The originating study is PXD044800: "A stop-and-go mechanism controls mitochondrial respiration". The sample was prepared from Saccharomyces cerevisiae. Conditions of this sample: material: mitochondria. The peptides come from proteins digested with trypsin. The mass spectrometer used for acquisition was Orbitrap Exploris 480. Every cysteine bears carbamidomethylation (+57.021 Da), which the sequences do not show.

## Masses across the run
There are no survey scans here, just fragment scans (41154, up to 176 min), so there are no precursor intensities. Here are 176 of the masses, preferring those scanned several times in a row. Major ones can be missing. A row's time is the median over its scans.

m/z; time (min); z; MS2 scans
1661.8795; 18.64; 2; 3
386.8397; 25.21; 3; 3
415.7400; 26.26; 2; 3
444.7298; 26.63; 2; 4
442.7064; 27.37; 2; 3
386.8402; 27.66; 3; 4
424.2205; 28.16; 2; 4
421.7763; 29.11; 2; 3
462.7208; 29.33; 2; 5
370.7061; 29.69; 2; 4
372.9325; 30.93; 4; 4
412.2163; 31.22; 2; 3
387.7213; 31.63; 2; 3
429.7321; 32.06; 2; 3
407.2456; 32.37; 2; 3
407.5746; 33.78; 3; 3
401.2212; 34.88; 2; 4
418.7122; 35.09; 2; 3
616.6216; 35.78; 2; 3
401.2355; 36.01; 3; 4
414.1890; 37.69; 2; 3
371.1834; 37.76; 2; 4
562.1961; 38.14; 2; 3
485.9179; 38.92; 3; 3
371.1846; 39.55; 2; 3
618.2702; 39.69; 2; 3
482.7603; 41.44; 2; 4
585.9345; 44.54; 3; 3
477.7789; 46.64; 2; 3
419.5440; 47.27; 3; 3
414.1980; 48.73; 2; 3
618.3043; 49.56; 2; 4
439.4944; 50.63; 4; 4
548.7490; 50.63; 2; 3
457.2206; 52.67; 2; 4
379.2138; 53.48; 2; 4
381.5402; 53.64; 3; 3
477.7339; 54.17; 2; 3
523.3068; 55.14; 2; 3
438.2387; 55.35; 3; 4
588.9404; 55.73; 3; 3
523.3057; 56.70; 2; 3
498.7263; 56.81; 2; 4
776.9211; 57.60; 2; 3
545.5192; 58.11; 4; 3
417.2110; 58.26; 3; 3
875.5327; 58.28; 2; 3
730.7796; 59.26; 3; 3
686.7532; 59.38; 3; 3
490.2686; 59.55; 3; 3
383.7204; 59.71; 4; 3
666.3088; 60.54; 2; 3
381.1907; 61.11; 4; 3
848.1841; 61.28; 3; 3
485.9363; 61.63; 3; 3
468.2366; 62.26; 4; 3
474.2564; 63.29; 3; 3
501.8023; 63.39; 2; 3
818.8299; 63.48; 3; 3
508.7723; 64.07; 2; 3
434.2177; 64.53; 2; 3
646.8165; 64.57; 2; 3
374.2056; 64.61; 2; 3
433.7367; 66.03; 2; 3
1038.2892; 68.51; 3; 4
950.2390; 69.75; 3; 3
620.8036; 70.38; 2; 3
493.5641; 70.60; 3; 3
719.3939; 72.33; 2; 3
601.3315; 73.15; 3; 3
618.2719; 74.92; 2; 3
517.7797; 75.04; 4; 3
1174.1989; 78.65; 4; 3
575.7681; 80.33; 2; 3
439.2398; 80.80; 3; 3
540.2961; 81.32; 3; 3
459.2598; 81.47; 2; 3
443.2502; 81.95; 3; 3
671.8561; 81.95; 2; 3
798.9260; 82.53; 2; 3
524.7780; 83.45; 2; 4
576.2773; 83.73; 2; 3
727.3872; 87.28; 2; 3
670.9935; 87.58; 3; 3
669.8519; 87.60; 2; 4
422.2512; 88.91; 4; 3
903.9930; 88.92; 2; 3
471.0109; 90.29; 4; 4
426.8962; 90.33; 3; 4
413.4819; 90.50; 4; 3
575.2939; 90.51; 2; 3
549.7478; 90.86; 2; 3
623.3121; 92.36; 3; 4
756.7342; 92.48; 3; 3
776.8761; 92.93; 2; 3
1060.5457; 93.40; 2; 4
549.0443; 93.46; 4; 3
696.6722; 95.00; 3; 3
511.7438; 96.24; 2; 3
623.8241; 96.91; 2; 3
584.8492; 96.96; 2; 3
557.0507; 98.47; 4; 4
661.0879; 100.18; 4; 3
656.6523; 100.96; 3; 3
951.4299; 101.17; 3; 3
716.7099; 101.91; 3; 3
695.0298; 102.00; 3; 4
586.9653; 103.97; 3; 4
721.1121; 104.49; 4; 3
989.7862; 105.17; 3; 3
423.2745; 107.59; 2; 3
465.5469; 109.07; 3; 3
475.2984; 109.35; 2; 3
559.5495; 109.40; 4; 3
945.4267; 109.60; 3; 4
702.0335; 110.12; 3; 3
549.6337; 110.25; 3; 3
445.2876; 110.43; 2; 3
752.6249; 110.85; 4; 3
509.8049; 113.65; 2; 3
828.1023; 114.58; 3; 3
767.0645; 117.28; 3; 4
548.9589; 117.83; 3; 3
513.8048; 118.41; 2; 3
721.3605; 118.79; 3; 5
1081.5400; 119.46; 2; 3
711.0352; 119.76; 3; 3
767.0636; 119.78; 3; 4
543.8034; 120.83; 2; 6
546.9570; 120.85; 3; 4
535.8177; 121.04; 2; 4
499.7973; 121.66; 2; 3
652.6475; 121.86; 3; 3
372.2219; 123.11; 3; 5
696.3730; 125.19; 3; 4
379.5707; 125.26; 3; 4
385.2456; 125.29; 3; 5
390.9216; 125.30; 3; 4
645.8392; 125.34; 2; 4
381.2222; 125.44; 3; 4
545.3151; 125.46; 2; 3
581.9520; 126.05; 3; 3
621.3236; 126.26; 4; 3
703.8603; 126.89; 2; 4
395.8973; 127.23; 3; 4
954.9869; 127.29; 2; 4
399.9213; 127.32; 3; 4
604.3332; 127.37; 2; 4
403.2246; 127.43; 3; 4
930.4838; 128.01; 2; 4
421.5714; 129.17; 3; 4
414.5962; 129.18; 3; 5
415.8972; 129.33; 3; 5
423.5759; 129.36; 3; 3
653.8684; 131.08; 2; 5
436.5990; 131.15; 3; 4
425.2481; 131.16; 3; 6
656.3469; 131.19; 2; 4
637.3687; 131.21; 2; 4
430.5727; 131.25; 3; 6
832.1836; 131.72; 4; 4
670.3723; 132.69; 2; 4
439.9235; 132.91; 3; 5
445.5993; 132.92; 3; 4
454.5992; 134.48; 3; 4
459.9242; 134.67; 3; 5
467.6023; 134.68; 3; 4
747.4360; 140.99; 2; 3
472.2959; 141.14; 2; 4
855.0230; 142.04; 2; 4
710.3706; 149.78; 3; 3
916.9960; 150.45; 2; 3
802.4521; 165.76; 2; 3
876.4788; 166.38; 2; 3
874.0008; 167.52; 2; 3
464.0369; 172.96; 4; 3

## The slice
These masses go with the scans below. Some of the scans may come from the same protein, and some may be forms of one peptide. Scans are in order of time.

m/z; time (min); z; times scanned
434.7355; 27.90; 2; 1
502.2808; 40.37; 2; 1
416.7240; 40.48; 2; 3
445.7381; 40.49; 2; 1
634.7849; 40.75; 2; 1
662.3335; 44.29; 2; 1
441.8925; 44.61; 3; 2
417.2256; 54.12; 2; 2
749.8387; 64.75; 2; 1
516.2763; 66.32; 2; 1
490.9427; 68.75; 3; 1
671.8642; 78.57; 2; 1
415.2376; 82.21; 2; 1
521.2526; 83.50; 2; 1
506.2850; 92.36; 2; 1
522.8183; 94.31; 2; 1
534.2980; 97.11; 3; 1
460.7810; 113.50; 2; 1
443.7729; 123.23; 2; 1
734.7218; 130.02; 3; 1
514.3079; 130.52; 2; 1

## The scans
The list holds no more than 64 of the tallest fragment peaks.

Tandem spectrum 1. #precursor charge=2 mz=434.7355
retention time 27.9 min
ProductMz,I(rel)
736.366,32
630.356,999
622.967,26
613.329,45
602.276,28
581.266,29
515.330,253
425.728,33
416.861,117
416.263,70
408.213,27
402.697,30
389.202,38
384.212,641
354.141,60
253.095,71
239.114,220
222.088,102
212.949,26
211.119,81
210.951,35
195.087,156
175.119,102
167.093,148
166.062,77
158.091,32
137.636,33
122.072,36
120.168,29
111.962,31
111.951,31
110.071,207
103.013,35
Suggested sequence: THDVQIR (confidence 0.99)
Protein: MIOREX complex component 5 (MRX5, P47007)
Peak assignments:
* 110.071 = imm(H)
* 158.091 = y1-NH3
* 175.119 = y1
* 211.119 = a2
* 239.114 = b2
* 253.095 = int(HD)
* 354.141 = b3
* 384.212 = y6(2+)
* 416.263 = y3
* 425.728 = p-H2O(2+)
* 515.330 = y4
* 581.266 = b5
* 613.329 = y5-NH3
* 630.356 = y5

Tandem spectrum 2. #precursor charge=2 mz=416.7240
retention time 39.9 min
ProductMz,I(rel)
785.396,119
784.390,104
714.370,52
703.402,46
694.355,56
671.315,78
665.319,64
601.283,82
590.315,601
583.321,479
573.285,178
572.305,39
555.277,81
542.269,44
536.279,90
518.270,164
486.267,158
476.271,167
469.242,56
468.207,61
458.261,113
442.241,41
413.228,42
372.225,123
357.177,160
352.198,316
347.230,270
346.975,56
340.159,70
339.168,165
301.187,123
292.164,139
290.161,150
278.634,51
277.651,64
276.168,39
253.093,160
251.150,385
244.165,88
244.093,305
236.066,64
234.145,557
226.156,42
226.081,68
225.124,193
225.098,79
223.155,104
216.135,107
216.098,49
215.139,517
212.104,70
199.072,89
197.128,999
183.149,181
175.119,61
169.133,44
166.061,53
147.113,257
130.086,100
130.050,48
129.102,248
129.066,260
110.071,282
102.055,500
Suggested sequence: EINELSK (confidence 0.99)
Protein: Uncharacterized protein YNR040W (YNR040W, P53736)
Peak assignments:
* 102.055 = a1
* 129.102 = y1-H2O
* 130.086 = y1-NH3
* 147.113 = y1
* 215.139 = a2
* 216.098 = int(NE-CO)
* 216.135 = y2-H2O
* 225.124 = b2-H2O
* 226.081 = int(NE-H2O)
* 234.145 = y2
* 244.093 = int(NE)
* 339.168 = b3-H2O
* 347.230 = y3
* 352.198 = y6(2+)
* 357.177 = b3
* 458.261 = y4-H2O
* 468.207 = b4-H2O
* 476.271 = y4
* 572.305 = y5-H2O
* 573.285 = y5-NH3
* 590.315 = y5
* 703.402 = y6
Probably co-isolated: DHPIIEEHTR, 3+, precursor 416.21. Ions: y1 175.119, b2 253.093, y2 276.168, y3 413.228, y4 542.269, y5 671.315, y6 784.390

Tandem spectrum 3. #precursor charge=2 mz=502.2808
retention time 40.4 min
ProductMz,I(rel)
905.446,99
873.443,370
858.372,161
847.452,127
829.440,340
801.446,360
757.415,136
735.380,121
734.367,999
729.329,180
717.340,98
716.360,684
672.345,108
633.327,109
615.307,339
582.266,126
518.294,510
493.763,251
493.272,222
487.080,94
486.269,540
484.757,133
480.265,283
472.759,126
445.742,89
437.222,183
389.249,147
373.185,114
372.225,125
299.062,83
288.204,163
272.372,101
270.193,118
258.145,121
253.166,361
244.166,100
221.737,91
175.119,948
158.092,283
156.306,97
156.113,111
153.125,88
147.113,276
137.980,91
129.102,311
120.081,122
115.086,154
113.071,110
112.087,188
Suggested sequence: LRTDETLR (confidence 0.99)
Protein: UPF0495 protein YPR010C-A (YPR010C-A, A5Z2X5)
Peak assignments:
* 112.087 = imm(R-NH3)
* 158.092 = y1-NH3
* 175.119 = y1
* 253.166 = b2-NH3
* 270.193 = b2
* 288.204 = y2
* 372.225 = y3-NH3
* 373.185 = int(RTD)
* 389.249 = y3
* 437.222 = y7-NH3(2+)
* 445.742 = y7(2+)
* 486.269 = b4
* 493.272 = p-H2O(2+)
* 493.763 = p-NH3(2+)
* 518.294 = y4
* 615.307 = b5
* 633.327 = y5
* 716.360 = b6
* 717.340 = y6-NH3
* 734.367 = y6
* 801.446 = a7
* 829.440 = b7
* 873.443 = y7-NH3

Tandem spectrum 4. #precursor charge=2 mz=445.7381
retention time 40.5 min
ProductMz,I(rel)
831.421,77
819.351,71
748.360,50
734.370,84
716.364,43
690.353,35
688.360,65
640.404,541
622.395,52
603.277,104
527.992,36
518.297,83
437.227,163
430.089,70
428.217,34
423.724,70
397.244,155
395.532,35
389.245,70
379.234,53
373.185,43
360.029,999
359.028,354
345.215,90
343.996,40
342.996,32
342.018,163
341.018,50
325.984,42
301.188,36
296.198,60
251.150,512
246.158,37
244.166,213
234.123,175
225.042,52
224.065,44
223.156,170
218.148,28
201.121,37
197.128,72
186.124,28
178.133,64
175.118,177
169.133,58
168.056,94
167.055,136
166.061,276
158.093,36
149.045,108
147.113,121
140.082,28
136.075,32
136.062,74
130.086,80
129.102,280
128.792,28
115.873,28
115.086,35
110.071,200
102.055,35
Relative to scan 3, this peptide measures about 113.09 Da lighter. Recurring here: that scan's y1, y4 and y6. Moved by the same mass: that scan's b4 to 373.185 (b3 here), b6 to 603.277 (b5 here), b7 to 716.364 (b6 here).
Suggested sequence: RTDETLR (confidence 0.60); another sequence or form (confidence 0.40)
Protein: UPF0495 protein YPR010C-A (YPR010C-A, A5Z2X5), if the peptide is right
Peak assignments:
* 102.055 = imm(E)
* 158.093 = y1-NH3
* 175.118 = y1
* 373.185 = b3
* 437.227 = p-NH3(2+)
* 518.297 = y4
* 603.277 = b5
* 716.364 = b6
* 734.370 = y6

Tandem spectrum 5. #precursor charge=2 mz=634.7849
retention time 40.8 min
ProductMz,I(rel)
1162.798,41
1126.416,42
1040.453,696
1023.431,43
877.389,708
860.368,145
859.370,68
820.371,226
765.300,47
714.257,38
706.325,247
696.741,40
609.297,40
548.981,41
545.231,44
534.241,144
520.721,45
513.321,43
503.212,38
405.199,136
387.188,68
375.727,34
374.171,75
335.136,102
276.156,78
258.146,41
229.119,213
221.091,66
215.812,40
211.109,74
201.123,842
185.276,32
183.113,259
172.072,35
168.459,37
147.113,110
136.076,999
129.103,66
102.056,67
Suggested sequence: EVYGNATEEEK (confidence 0.99)
Protein: Uncharacterized protein YNR040W (YNR040W, P53736)
Peak assignments:
* 102.056 = a1
* 129.103 = y1-H2O
* 136.076 = imm(Y)
* 147.113 = y1
* 172.072 = int(GN)
* 201.123 = a2
* 211.109 = b2-H2O
* 221.091 = int(YG)
* 229.119 = b2
* 258.146 = y2-H2O
* 276.156 = y2
* 335.136 = int(YGN)
* 374.171 = b3-H2O
* 387.188 = y3-H2O
* 405.199 = y3
* 534.241 = y4
* 545.231 = b5-H2O
* 706.325 = y6
* 820.371 = y7
* 860.368 = y8-NH3
* 877.389 = y8
* 1023.431 = y9-NH3
* 1040.453 = y9

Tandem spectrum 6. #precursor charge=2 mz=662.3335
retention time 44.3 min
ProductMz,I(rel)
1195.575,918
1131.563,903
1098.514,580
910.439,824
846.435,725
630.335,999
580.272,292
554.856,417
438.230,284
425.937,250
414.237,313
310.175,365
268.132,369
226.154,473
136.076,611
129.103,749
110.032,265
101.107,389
Suggested sequence: KPSTPIM(+15.99)DQYK (confidence 0.99)
Protein: MIOREX complex component 5 (MRX5, P47007)
Peak assignments:
* 101.107 = a1
* 129.103 = y1-H2O
* 136.076 = imm(Y)
* 226.154 = b2
* 310.175 = y2
* 414.237 = b4
* 438.230 = y3
* 580.272 = b10-H2O(2+)
* 630.335 = p-CH4SO(2+)
* 846.435 = y7-CH4SO
* 910.439 = y7
* 1098.514 = y9
* 1131.563 = y10-CH4SO
* 1195.575 = y10

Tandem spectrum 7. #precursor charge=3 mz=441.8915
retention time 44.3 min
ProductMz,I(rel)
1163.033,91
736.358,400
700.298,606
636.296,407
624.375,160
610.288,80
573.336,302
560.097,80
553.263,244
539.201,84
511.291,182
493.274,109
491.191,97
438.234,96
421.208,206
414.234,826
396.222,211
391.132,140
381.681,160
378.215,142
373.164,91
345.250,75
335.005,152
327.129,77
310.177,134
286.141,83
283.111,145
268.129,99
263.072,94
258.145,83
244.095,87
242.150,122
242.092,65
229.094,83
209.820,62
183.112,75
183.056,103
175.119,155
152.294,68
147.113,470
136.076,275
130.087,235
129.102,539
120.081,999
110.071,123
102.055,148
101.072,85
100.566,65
Same neutral mass as scan 6, at another charge and at about the same time. Shared peaks include scan 6's b4, y2 and y3.
Suggested sequence: KPSTPIM(+15.99)DQYK (confidence 0.99)
Protein: MIOREX complex component 5 (MRX5, P47007)
Peak assignments:
* 101.072 = imm(Q)
* 129.102 = y1-H2O
* 130.087 = y1-NH3
* 136.076 = imm(Y)
* 147.113 = y1
* 244.095 = int(DQ)
* 263.072 = int(M(+15.99)D)
* 268.129 = y4-H2O(2+)
* 286.141 = int(PST)
* 310.177 = y2
* 391.132 = int(M(+15.99)DQ)
* 396.222 = b4-H2O
* 414.234 = b4
* 421.208 = y3-NH3
* 438.234 = y3
* 493.274 = b5-H2O
* 511.291 = b5
* 553.263 = y4
* 624.375 = b6
* 636.296 = y5-CH4SO
* 700.298 = y5

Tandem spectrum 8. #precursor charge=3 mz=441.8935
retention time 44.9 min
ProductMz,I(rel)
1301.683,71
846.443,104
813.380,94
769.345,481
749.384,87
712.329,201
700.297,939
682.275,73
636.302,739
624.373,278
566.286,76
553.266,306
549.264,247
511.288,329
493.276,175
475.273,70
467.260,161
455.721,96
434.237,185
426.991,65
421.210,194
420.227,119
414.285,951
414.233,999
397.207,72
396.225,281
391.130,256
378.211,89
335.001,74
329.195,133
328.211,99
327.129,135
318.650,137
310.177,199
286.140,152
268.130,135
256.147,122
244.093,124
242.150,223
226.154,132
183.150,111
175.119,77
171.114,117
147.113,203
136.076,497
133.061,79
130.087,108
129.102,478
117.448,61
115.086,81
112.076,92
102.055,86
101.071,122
The same precursor as scan 7. Shared peaks include scan 7's b4, b5, b6, y1, y2, y4 and y5.
Suggested sequence: KPSTPIM(+15.99)DQYK (confidence 0.99)
Protein: MIOREX complex component 5 (MRX5, P47007)
Peak assignments:
* 101.071 = imm(Q)
* 129.102 = y1-H2O
* 130.087 = y1-NH3
* 136.076 = imm(Y)
* 147.113 = y1
* 226.154 = b2
* 244.093 = int(DQ)
* 256.147 = b5(2+)
* 268.130 = y4-H2O(2+)
* 286.140 = int(PST)
* 310.177 = y2
* 391.130 = int(M(+15.99)DQ)
* 396.225 = b4-H2O
* 397.207 = b4-NH3
* 414.233 = b4
* 420.227 = y3-H2O
* 421.210 = y3-NH3
* 455.721 = y7(2+)
* 493.276 = b5-H2O
* 511.288 = b5
* 553.266 = y4
* 624.373 = b6
* 636.302 = y5-CH4SO
* 700.297 = y5
* 749.384 = y6-CH4SO
* 813.380 = y6

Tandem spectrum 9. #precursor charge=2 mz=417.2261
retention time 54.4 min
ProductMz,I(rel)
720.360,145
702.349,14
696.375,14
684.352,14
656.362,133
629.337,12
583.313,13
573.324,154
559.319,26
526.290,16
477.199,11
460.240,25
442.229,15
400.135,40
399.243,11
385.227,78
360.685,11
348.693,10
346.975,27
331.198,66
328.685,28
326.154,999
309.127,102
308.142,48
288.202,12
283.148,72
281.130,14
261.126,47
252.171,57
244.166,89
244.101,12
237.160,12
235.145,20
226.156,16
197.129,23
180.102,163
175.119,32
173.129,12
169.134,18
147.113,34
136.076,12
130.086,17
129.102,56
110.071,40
Suggested sequence: IM(+15.99)LESPK (confidence 0.99)
Protein: MIOREX complex component 5 (MRX5, P47007)
Peak assignments:
* 129.102 = y1-H2O
* 130.086 = y1-NH3
* 147.113 = y1
* 197.129 = b2-CH4SO
* 226.156 = y2-H2O
* 244.166 = y2
* 261.126 = b2
* 328.685 = y6-CH4SO(2+)
* 331.198 = y3
* 360.685 = y6(2+)
* 385.227 = p-CH4SO(2+)
* 442.229 = y4-H2O
* 460.240 = y4
* 477.199 = int(M(+15.99)LES)
* 526.290 = b5-CH4SO
* 573.324 = y5
* 656.362 = y6-CH4SO
* 702.349 = y6-H2O
* 720.360 = y6

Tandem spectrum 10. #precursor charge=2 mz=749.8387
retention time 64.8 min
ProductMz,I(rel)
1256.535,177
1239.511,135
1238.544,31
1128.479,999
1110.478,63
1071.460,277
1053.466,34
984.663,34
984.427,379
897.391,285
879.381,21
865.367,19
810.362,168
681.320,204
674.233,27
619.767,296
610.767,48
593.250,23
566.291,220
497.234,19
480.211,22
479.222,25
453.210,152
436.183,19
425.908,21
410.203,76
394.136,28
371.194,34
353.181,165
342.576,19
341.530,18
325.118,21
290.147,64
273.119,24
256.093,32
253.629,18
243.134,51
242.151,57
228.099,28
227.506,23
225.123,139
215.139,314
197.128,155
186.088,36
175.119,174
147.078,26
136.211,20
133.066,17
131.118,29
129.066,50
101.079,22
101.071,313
Suggested sequence: ELQGSSSEDLYDR (confidence 0.99)
Protein: MIOREX complex component 5 (MRX5, P47007)
Peak assignments:
* 101.071 = imm(Q)
* 175.119 = y1
* 186.088 = int(QG)
* 215.139 = a2
* 225.123 = b2-H2O
* 242.151 = int(LQ)
* 243.134 = b2
* 273.119 = y2-NH3
* 290.147 = y2
* 353.181 = b3-H2O
* 371.194 = b3
* 410.203 = b4-H2O
* 436.183 = y3-NH3
* 453.210 = y3
* 497.234 = b5-H2O
* 566.291 = y4
* 619.767 = y11-H2O(2+)
* 681.320 = y5
* 810.362 = y6
* 879.381 = y7-H2O
* 897.391 = y7
* 984.427 = y8
* 1071.460 = y9
* 1110.478 = y10-H2O
* 1128.479 = y10
* 1239.511 = y11-NH3
* 1256.535 = y11

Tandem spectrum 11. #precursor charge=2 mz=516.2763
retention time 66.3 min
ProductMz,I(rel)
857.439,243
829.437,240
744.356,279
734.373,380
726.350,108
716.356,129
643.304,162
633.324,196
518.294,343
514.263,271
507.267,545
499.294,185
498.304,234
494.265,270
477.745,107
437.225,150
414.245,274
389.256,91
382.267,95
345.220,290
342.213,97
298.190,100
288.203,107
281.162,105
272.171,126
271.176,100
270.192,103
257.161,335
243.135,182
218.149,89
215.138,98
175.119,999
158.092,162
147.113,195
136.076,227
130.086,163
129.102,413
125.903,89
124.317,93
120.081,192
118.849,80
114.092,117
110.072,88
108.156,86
Compared with scan 3, this peptide measures about 27.99 Da heavier. Recurring here: scan 3's y1, y2, y3, y4, y5 and y6. Shifted by that mass: that scan's b2 to 298.190, b4 to 514.263, b5 to 643.304, b6 to 744.356, b7 to 857.439.
Suggested sequence: (+27.99)-LRTDETLR (confidence 0.80); another sequence or form (confidence 0.20)
Protein: UPF0495 protein YPR010C-A (YPR010C-A, A5Z2X5), if the peptide is right
Peak assignments:
* 114.092 = a1
* 158.092 = y1-NH3
* 175.119 = y1
* 215.138 = int(TL)
* 270.192 = a2
* 271.176 = y2-NH3
* 281.162 = b2-NH3
* 288.203 = y2
* 298.190 = b2
* 389.256 = y3
* 437.225 = y7-NH3(2+)
* 507.267 = p-H2O(2+)
* 514.263 = b4
* 518.294 = y4
* 633.324 = y5
* 643.304 = b5
* 716.356 = y6-H2O
* 726.350 = b6-H2O
* 734.373 = y6
* 744.356 = b6
* 857.439 = b7

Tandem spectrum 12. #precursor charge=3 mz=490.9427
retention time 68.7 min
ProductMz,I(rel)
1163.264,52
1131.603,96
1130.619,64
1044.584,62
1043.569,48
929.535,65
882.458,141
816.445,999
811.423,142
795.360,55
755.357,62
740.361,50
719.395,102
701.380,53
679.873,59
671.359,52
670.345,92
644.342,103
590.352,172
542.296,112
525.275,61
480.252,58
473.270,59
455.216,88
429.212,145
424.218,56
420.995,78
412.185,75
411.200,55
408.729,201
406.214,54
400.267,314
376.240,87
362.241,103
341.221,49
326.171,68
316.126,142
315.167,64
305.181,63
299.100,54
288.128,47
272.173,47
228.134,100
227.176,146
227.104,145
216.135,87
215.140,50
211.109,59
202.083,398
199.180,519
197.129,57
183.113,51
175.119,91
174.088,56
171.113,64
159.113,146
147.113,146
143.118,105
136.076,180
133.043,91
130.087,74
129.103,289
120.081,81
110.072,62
Suggested sequence: ILNSNLPEVESKK (confidence 0.99)
Protein: MIOREX complex component 5 (MRX5, P47007)
Peak assignments:
* 129.103 = y1-H2O
* 130.087 = y1-NH3
* 147.113 = y1
* 199.180 = a2
* 227.176 = b2
* 315.167 = int(LNS)
* 316.126 = int(NSN)
* 326.171 = int(PEV)
* 341.221 = b3
* 362.241 = y3
* 408.729 = y7(2+)
* 429.212 = int(LNSN)
* 455.216 = int(PEVE)
* 473.270 = y4-H2O
* 525.275 = b5-NH3
* 542.296 = b5
* 590.352 = y5
* 670.345 = int(PEVESK)
* 701.380 = y6-H2O
* 719.395 = y6
* 816.445 = y7
* 929.535 = y8
* 1043.569 = y9
* 1130.619 = y10

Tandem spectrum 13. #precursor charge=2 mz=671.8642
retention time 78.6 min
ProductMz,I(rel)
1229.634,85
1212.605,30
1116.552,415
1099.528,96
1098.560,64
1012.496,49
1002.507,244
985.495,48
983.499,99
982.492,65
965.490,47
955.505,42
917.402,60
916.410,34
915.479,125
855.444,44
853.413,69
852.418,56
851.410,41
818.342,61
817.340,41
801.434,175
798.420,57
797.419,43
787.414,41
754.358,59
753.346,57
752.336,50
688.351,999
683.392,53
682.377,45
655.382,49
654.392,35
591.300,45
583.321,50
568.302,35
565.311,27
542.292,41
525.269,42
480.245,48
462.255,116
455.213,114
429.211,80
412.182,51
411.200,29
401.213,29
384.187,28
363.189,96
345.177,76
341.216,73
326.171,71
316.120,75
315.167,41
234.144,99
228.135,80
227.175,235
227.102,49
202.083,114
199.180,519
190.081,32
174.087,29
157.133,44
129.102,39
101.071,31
Against scan 12, this peptide measures about 128.09 Da lighter. The peaks in common include that scan's b2, b3 and b5. Shifted by that mass: that scan's y3 to 234.144 (y2 here), y5 to 462.255 (y4 here), y6 to 591.300 (y5 here), y7 to 688.351 (y6 here), y8 to 801.434 (y7 here).
Suggested sequence: ILNSNLPEVESK (confidence 0.99)
Protein: MIOREX complex component 5 (MRX5, P47007)
Peak assignments:
* 129.102 = y1-H2O
* 174.087 = int(NS-CO)
* 199.180 = a2
* 202.083 = int(NS)
* 227.102 = int(PE)
* 227.175 = b2
* 228.135 = int(LN)
* 234.144 = y2
* 315.167 = int(LNS)
* 326.171 = int(PEV)
* 341.216 = b3
* 345.177 = y3-H2O
* 363.189 = y3
* 429.211 = int(LNSN)
* 455.213 = int(PEVE)
* 462.255 = y4
* 525.269 = b5-NH3
* 542.292 = b5
* 591.300 = y5
* 655.382 = b6
* 688.351 = y6
* 801.434 = y7
* 915.479 = y8
* 1002.507 = y9
* 1099.528 = y10-NH3
* 1116.552 = y10
* 1212.605 = y11-NH3
* 1229.634 = y11

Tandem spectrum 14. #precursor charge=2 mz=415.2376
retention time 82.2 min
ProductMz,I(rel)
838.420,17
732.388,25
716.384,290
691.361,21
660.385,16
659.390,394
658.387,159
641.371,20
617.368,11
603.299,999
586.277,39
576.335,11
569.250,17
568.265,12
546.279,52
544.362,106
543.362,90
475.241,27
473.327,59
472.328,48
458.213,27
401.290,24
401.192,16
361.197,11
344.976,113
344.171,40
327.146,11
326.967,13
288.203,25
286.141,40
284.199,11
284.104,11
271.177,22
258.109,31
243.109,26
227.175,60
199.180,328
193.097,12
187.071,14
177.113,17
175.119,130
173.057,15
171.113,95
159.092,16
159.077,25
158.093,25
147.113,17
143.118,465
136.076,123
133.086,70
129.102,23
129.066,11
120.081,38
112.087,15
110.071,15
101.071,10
Suggested sequence: LLGANWR (confidence 0.99)
Protein: MIOREX complex component 5 (MRX5, P47007)
Peak assignments:
* 101.071 = int(GA-CO)
* 112.087 = imm(R-NH3)
* 129.066 = int(GA)
* 143.118 = int(LG-CO)
* 158.093 = y1-NH3
* 159.092 = imm(W)
* 171.113 = int(LG)
* 175.119 = y1
* 199.180 = a2
* 227.175 = b2
* 243.109 = int(GAN)
* 284.199 = b3
* 344.171 = y2-NH3
* 361.197 = y2
* 458.213 = y3-NH3
* 475.241 = y3
* 546.279 = y4
* 586.277 = y5-NH3
* 603.299 = y5
* 716.384 = y6

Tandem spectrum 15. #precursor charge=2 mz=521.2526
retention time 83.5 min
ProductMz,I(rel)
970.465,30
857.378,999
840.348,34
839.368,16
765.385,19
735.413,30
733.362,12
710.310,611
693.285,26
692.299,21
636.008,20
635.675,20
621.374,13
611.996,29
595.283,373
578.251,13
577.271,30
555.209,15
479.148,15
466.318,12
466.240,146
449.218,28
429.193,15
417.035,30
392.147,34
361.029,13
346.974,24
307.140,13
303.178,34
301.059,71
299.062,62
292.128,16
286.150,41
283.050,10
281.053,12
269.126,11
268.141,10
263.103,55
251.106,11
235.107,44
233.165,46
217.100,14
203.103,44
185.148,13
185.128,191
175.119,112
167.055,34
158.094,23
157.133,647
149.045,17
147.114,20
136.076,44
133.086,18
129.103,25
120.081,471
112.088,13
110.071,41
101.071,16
Suggested sequence: ALFDEYQR (confidence 0.99)
Protein: MIOREX complex component 5 (MRX5, P47007)
Peak assignments:
* 101.071 = imm(Q)
* 112.088 = imm(R-NH3)
* 120.081 = imm(F)
* 136.076 = imm(Y)
* 157.133 = a2
* 158.094 = y1-NH3
* 175.119 = y1
* 185.128 = b2
* 235.107 = int(FD-CO)
* 263.103 = int(FD)
* 286.150 = y2-NH3
* 292.128 = int(YQ)
* 303.178 = y2
* 392.147 = int(FDE)
* 429.193 = y6(2+)
* 449.218 = y3-NH3
* 466.240 = y3
* 555.209 = int(FDEY)
* 577.271 = y4-H2O
* 578.251 = y4-NH3
* 595.283 = y4
* 692.299 = y5-H2O
* 693.285 = y5-NH3
* 710.310 = y5
* 839.368 = y6-H2O
* 840.348 = y6-NH3
* 857.378 = y6
* 970.465 = y7

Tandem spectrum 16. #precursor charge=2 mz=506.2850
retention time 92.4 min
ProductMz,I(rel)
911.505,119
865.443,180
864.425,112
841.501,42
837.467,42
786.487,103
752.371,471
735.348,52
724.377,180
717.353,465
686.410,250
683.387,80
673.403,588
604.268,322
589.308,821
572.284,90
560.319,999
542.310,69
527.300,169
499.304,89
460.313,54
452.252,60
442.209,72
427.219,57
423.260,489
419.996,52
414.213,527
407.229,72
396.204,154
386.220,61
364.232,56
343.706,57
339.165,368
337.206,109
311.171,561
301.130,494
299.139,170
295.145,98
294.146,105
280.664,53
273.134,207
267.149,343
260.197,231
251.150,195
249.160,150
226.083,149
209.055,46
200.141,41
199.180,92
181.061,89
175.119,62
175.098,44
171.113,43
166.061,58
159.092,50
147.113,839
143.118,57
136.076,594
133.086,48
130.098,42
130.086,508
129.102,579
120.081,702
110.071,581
Suggested sequence: (-17.03)-QNIIHYIK (confidence 0.99)
Protein: MIOREX complex component 5 (MRX5, P47007)
Peak assignments:
* 110.071 = imm(H)
* 129.102 = y1-H2O
* 130.086 = y1-NH3
* 136.076 = imm(Y)
* 147.113 = y1
* 209.055 = b2-NH3
* 226.083 = b2
* 251.150 = int(IH)
* 260.197 = y2
* 273.134 = int(HY-CO)
* 280.664 = y4(2+)
* 301.130 = int(HY)
* 311.171 = a3
* 337.206 = y5(2+)
* 339.165 = b3
* 364.232 = int(IIH)
* 414.213 = int(IHY)
* 423.260 = y3
* 452.252 = b4
* 527.300 = int(IIHY)
* 542.310 = y4-H2O
* 560.319 = y4
* 572.284 = b5-NH3
* 589.308 = b5
* 673.403 = y5
* 724.377 = a6
* 735.348 = b6-NH3
* 752.371 = b6
* 786.487 = y6

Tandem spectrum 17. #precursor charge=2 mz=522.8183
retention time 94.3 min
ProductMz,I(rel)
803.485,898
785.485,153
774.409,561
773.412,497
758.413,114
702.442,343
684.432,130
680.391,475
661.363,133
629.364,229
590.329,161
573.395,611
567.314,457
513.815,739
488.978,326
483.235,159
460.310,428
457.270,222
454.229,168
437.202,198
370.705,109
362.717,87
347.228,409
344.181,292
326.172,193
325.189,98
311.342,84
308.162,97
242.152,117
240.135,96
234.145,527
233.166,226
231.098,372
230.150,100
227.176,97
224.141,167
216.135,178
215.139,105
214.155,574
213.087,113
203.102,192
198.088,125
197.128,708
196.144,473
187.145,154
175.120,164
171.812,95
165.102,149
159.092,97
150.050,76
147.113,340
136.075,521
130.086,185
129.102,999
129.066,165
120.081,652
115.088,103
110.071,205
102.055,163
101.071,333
Suggested sequence: QITEILLSK (confidence 0.99)
Protein: MIOREX complex component 5 (MRX5, P47007)
Peak assignments:
* 101.071 = a1
* 102.055 = imm(E)
* 129.102 = y1-H2O
* 130.086 = y1-NH3
* 147.113 = y1
* 187.145 = int(IT-CO)
* 197.128 = int(IT-H2O)
* 203.102 = int(TE-CO)
* 213.087 = int(TE-H2O)
* 214.155 = a2
* 215.139 = int(IT)
* 216.135 = y2-H2O
* 224.141 = b2-H2O
* 227.176 = int(IL)
* 231.098 = int(TE)
* 234.145 = y2
* 242.152 = b2
* 325.189 = b3-H2O
* 326.172 = b3-NH3
* 344.181 = int(ITE)
* 347.228 = y3
* 454.229 = b4-H2O
* 460.310 = y4
* 513.815 = p-H2O(2+)
* 567.314 = b5-H2O
* 573.395 = y5
* 680.391 = b6-H2O
* 684.432 = y6-H2O
* 702.442 = y6
* 785.485 = y7-H2O
* 803.485 = y7

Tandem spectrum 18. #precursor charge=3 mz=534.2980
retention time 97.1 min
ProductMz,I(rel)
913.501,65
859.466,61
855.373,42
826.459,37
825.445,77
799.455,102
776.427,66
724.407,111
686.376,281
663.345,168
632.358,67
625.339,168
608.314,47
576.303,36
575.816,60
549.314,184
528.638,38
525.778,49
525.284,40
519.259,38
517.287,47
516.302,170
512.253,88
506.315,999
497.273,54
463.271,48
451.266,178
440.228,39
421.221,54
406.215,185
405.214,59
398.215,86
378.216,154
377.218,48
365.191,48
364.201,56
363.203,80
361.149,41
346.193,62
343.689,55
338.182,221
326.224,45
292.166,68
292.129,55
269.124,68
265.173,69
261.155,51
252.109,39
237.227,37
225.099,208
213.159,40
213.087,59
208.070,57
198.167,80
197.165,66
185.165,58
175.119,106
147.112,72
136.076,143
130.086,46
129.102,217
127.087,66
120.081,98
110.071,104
Suggested sequence: SHILPDLTVLNHNK (confidence 0.99)
Protein: MIOREX complex component 5 (MRX5, P47007)
Peak assignments:
* 110.071 = imm(H)
* 129.102 = y1-H2O
* 130.086 = y1-NH3
* 147.112 = y1
* 225.099 = b2
* 261.155 = y2
* 338.182 = b3
* 365.191 = int(LNH)
* 398.215 = y3
* 451.266 = b4
* 512.253 = y4
* 575.816 = y10(2+)
* 608.314 = y5-NH3
* 625.339 = y5
* 632.358 = y11(2+)
* 663.345 = b6
* 724.407 = y6
* 776.427 = b7
* 825.445 = y7
* 859.466 = b8-H2O

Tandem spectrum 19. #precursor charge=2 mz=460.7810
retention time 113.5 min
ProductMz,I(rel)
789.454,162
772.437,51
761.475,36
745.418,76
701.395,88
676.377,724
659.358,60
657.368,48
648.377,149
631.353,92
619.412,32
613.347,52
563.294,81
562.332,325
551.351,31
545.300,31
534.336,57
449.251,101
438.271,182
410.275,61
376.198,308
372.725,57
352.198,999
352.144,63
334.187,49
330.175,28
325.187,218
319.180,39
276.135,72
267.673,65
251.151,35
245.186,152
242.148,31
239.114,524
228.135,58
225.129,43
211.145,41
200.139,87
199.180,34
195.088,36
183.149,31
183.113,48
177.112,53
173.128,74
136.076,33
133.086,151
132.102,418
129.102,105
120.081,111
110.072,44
Suggested sequence: THLPLNLI (confidence 0.99)
Protein: MIOREX complex component 5 (MRX5, P47007)
Peak assignments:
* 110.072 = imm(H)
* 132.102 = y1
* 183.149 = int(LP-CO)
* 200.139 = int(LN-CO)
* 211.145 = int(LP)
* 225.129 = b4(2+)
* 228.135 = int(LN)
* 239.114 = b2
* 245.186 = y2
* 251.151 = int(HL)
* 325.187 = int(PLN)
* 330.175 = b6-NH3(2+)
* 334.187 = b3-H2O
* 352.198 = b3
* 438.271 = int(LPLN)
* 449.251 = b4
* 534.336 = a5
* 562.332 = b5
* 676.377 = b6
* 772.437 = b7-NH3
* 789.454 = b7

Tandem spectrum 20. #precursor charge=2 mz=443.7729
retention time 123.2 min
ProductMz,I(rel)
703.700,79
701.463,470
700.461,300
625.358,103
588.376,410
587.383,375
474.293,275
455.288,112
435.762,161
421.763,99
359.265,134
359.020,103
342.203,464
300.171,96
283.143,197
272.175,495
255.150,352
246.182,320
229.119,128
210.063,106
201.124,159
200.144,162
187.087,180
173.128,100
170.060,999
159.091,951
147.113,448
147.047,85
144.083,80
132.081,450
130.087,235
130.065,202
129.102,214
Suggested sequence: WLIDIVK (confidence 0.99)
Protein: MIOREX complex component 5 (MRX5, P47007)
Peak assignments:
* 129.102 = y1-H2O
* 130.087 = y1-NH3
* 147.113 = y1
* 159.091 = imm(W)
* 201.124 = int(ID-CO)
* 229.119 = int(ID)
* 246.182 = y2
* 272.175 = a2
* 300.171 = b2
* 342.203 = int(LID)
* 359.265 = y3
* 455.288 = int(LIDI)
* 474.293 = y4
* 587.383 = y5
* 700.461 = y6

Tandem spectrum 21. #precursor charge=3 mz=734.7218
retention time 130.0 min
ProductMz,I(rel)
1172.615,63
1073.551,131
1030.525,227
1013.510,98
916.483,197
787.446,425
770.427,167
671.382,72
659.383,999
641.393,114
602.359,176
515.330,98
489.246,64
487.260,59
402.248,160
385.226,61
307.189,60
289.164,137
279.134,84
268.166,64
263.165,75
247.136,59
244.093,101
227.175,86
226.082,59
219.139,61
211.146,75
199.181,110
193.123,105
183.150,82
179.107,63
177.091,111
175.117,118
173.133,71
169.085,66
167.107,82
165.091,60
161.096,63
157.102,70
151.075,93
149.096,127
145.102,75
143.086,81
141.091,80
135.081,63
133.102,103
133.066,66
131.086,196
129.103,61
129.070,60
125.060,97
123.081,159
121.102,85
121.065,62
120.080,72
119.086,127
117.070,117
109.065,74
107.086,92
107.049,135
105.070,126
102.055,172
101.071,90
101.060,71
Suggested sequence: LLGPLFESSEVNEQGSLLNR (confidence 0.99)
Protein: MIOREX complex component 5 (MRX5, P47007)
Peak assignments:
* 101.071 = imm(Q)
* 102.055 = imm(E)
* 120.080 = imm(F)
* 175.117 = y1
* 183.150 = int(PL-CO)
* 199.181 = a2
* 211.146 = int(PL)
* 226.082 = int(NE-H2O)
* 227.175 = b2
* 244.093 = int(NE)
* 268.166 = int(LGP)
* 289.164 = y2
* 385.226 = y3-NH3
* 402.248 = y3
* 515.330 = y4
* 602.359 = y5
* 641.393 = b6
* 659.383 = y6
* 770.427 = y7-NH3
* 787.446 = y7
* 916.483 = y8
* 1013.510 = y9-NH3
* 1030.525 = y9
* 1073.551 = b10
* 1172.615 = b11

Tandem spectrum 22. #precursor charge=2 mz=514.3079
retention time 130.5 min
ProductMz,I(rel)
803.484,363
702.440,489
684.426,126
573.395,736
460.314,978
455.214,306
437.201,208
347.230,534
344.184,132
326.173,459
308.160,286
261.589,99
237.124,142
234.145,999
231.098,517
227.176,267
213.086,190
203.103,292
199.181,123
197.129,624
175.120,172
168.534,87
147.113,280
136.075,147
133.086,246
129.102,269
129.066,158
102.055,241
Relative to scan 17, the neutral mass is about 17.02 Da lighter. Shared peaks include that scan's y1, y2, y3, y4, y5, y6 and y7.
Suggested sequence: (-17.03)-QITEILLSK (confidence 0.90)
Protein: MIOREX complex component 5 (MRX5, P47007)
Peak assignments:
* 102.055 = imm(E)
* 129.102 = y1-H2O
* 147.113 = y1
* 197.129 = a2
* 199.181 = int(IL-CO)
* 203.103 = int(TE-CO)
* 213.086 = int(TE-H2O)
* 227.176 = int(IL)
* 231.098 = int(TE)
* 234.145 = y2
* 308.160 = b3-H2O
* 326.173 = b3
* 344.184 = int(ITE)
* 347.230 = y3
* 437.201 = b4-H2O
* 455.214 = b4
* 460.314 = y4
* 573.395 = y5
* 684.426 = y6-H2O
* 702.440 = y6
* 803.484 = y7

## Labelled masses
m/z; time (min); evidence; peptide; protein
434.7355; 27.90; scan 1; THDVQIR; MRX5
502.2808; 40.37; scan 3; LRTDETLR; YPR010C-A
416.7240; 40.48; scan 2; EINELSK; YNR040W
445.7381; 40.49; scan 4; RTDETLR (uncertain); YPR010C-A, if the peptide is right
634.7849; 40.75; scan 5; EVYGNATEEEK; YNR040W
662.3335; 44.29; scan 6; KPSTPIM(+15.99)DQYK; MRX5
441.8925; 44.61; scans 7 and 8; KPSTPIM(+15.99)DQYK; MRX5
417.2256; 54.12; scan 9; IM(+15.99)LESPK; MRX5
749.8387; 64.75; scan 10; ELQGSSSEDLYDR; MRX5
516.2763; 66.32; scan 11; (+27.99)-LRTDETLR (uncertain); YPR010C-A, if the peptide is right
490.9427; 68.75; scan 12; ILNSNLPEVESKK; MRX5
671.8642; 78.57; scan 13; ILNSNLPEVESK; MRX5
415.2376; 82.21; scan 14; LLGANWR; MRX5
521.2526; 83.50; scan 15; ALFDEYQR; MRX5
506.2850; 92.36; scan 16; (-17.03)-QNIIHYIK; MRX5
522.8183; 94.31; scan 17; QITEILLSK; MRX5
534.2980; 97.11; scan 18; SHILPDLTVLNHNK; MRX5
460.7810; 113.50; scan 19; THLPLNLI; MRX5
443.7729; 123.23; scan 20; WLIDIVK; MRX5
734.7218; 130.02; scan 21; LLGPLFESSEVNEQGSLLNR; MRX5
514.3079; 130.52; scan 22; (-17.03)-QITEILLSK; MRX5

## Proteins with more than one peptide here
- Scans 1, 6, 7, 8, 9, 10, 12, 13, 14, 15, 16, 17, 18, 19, 20, 21 and 22: 14 peptides of MIOREX complex component 5 (MRX5, P47007). These scans cover residues 34-53, 72-84, 115-127, 142-150, 163-170, 181-187, 224-238, 253-266, 300-306, 313-330 and 375-382 of its 382 residues.
- Scans 2 and 5: 2 peptides of Uncharacterized protein YNR040W (YNR040W, P53736). These scans cover residues 70-80 and 149-155 of its 256 residues.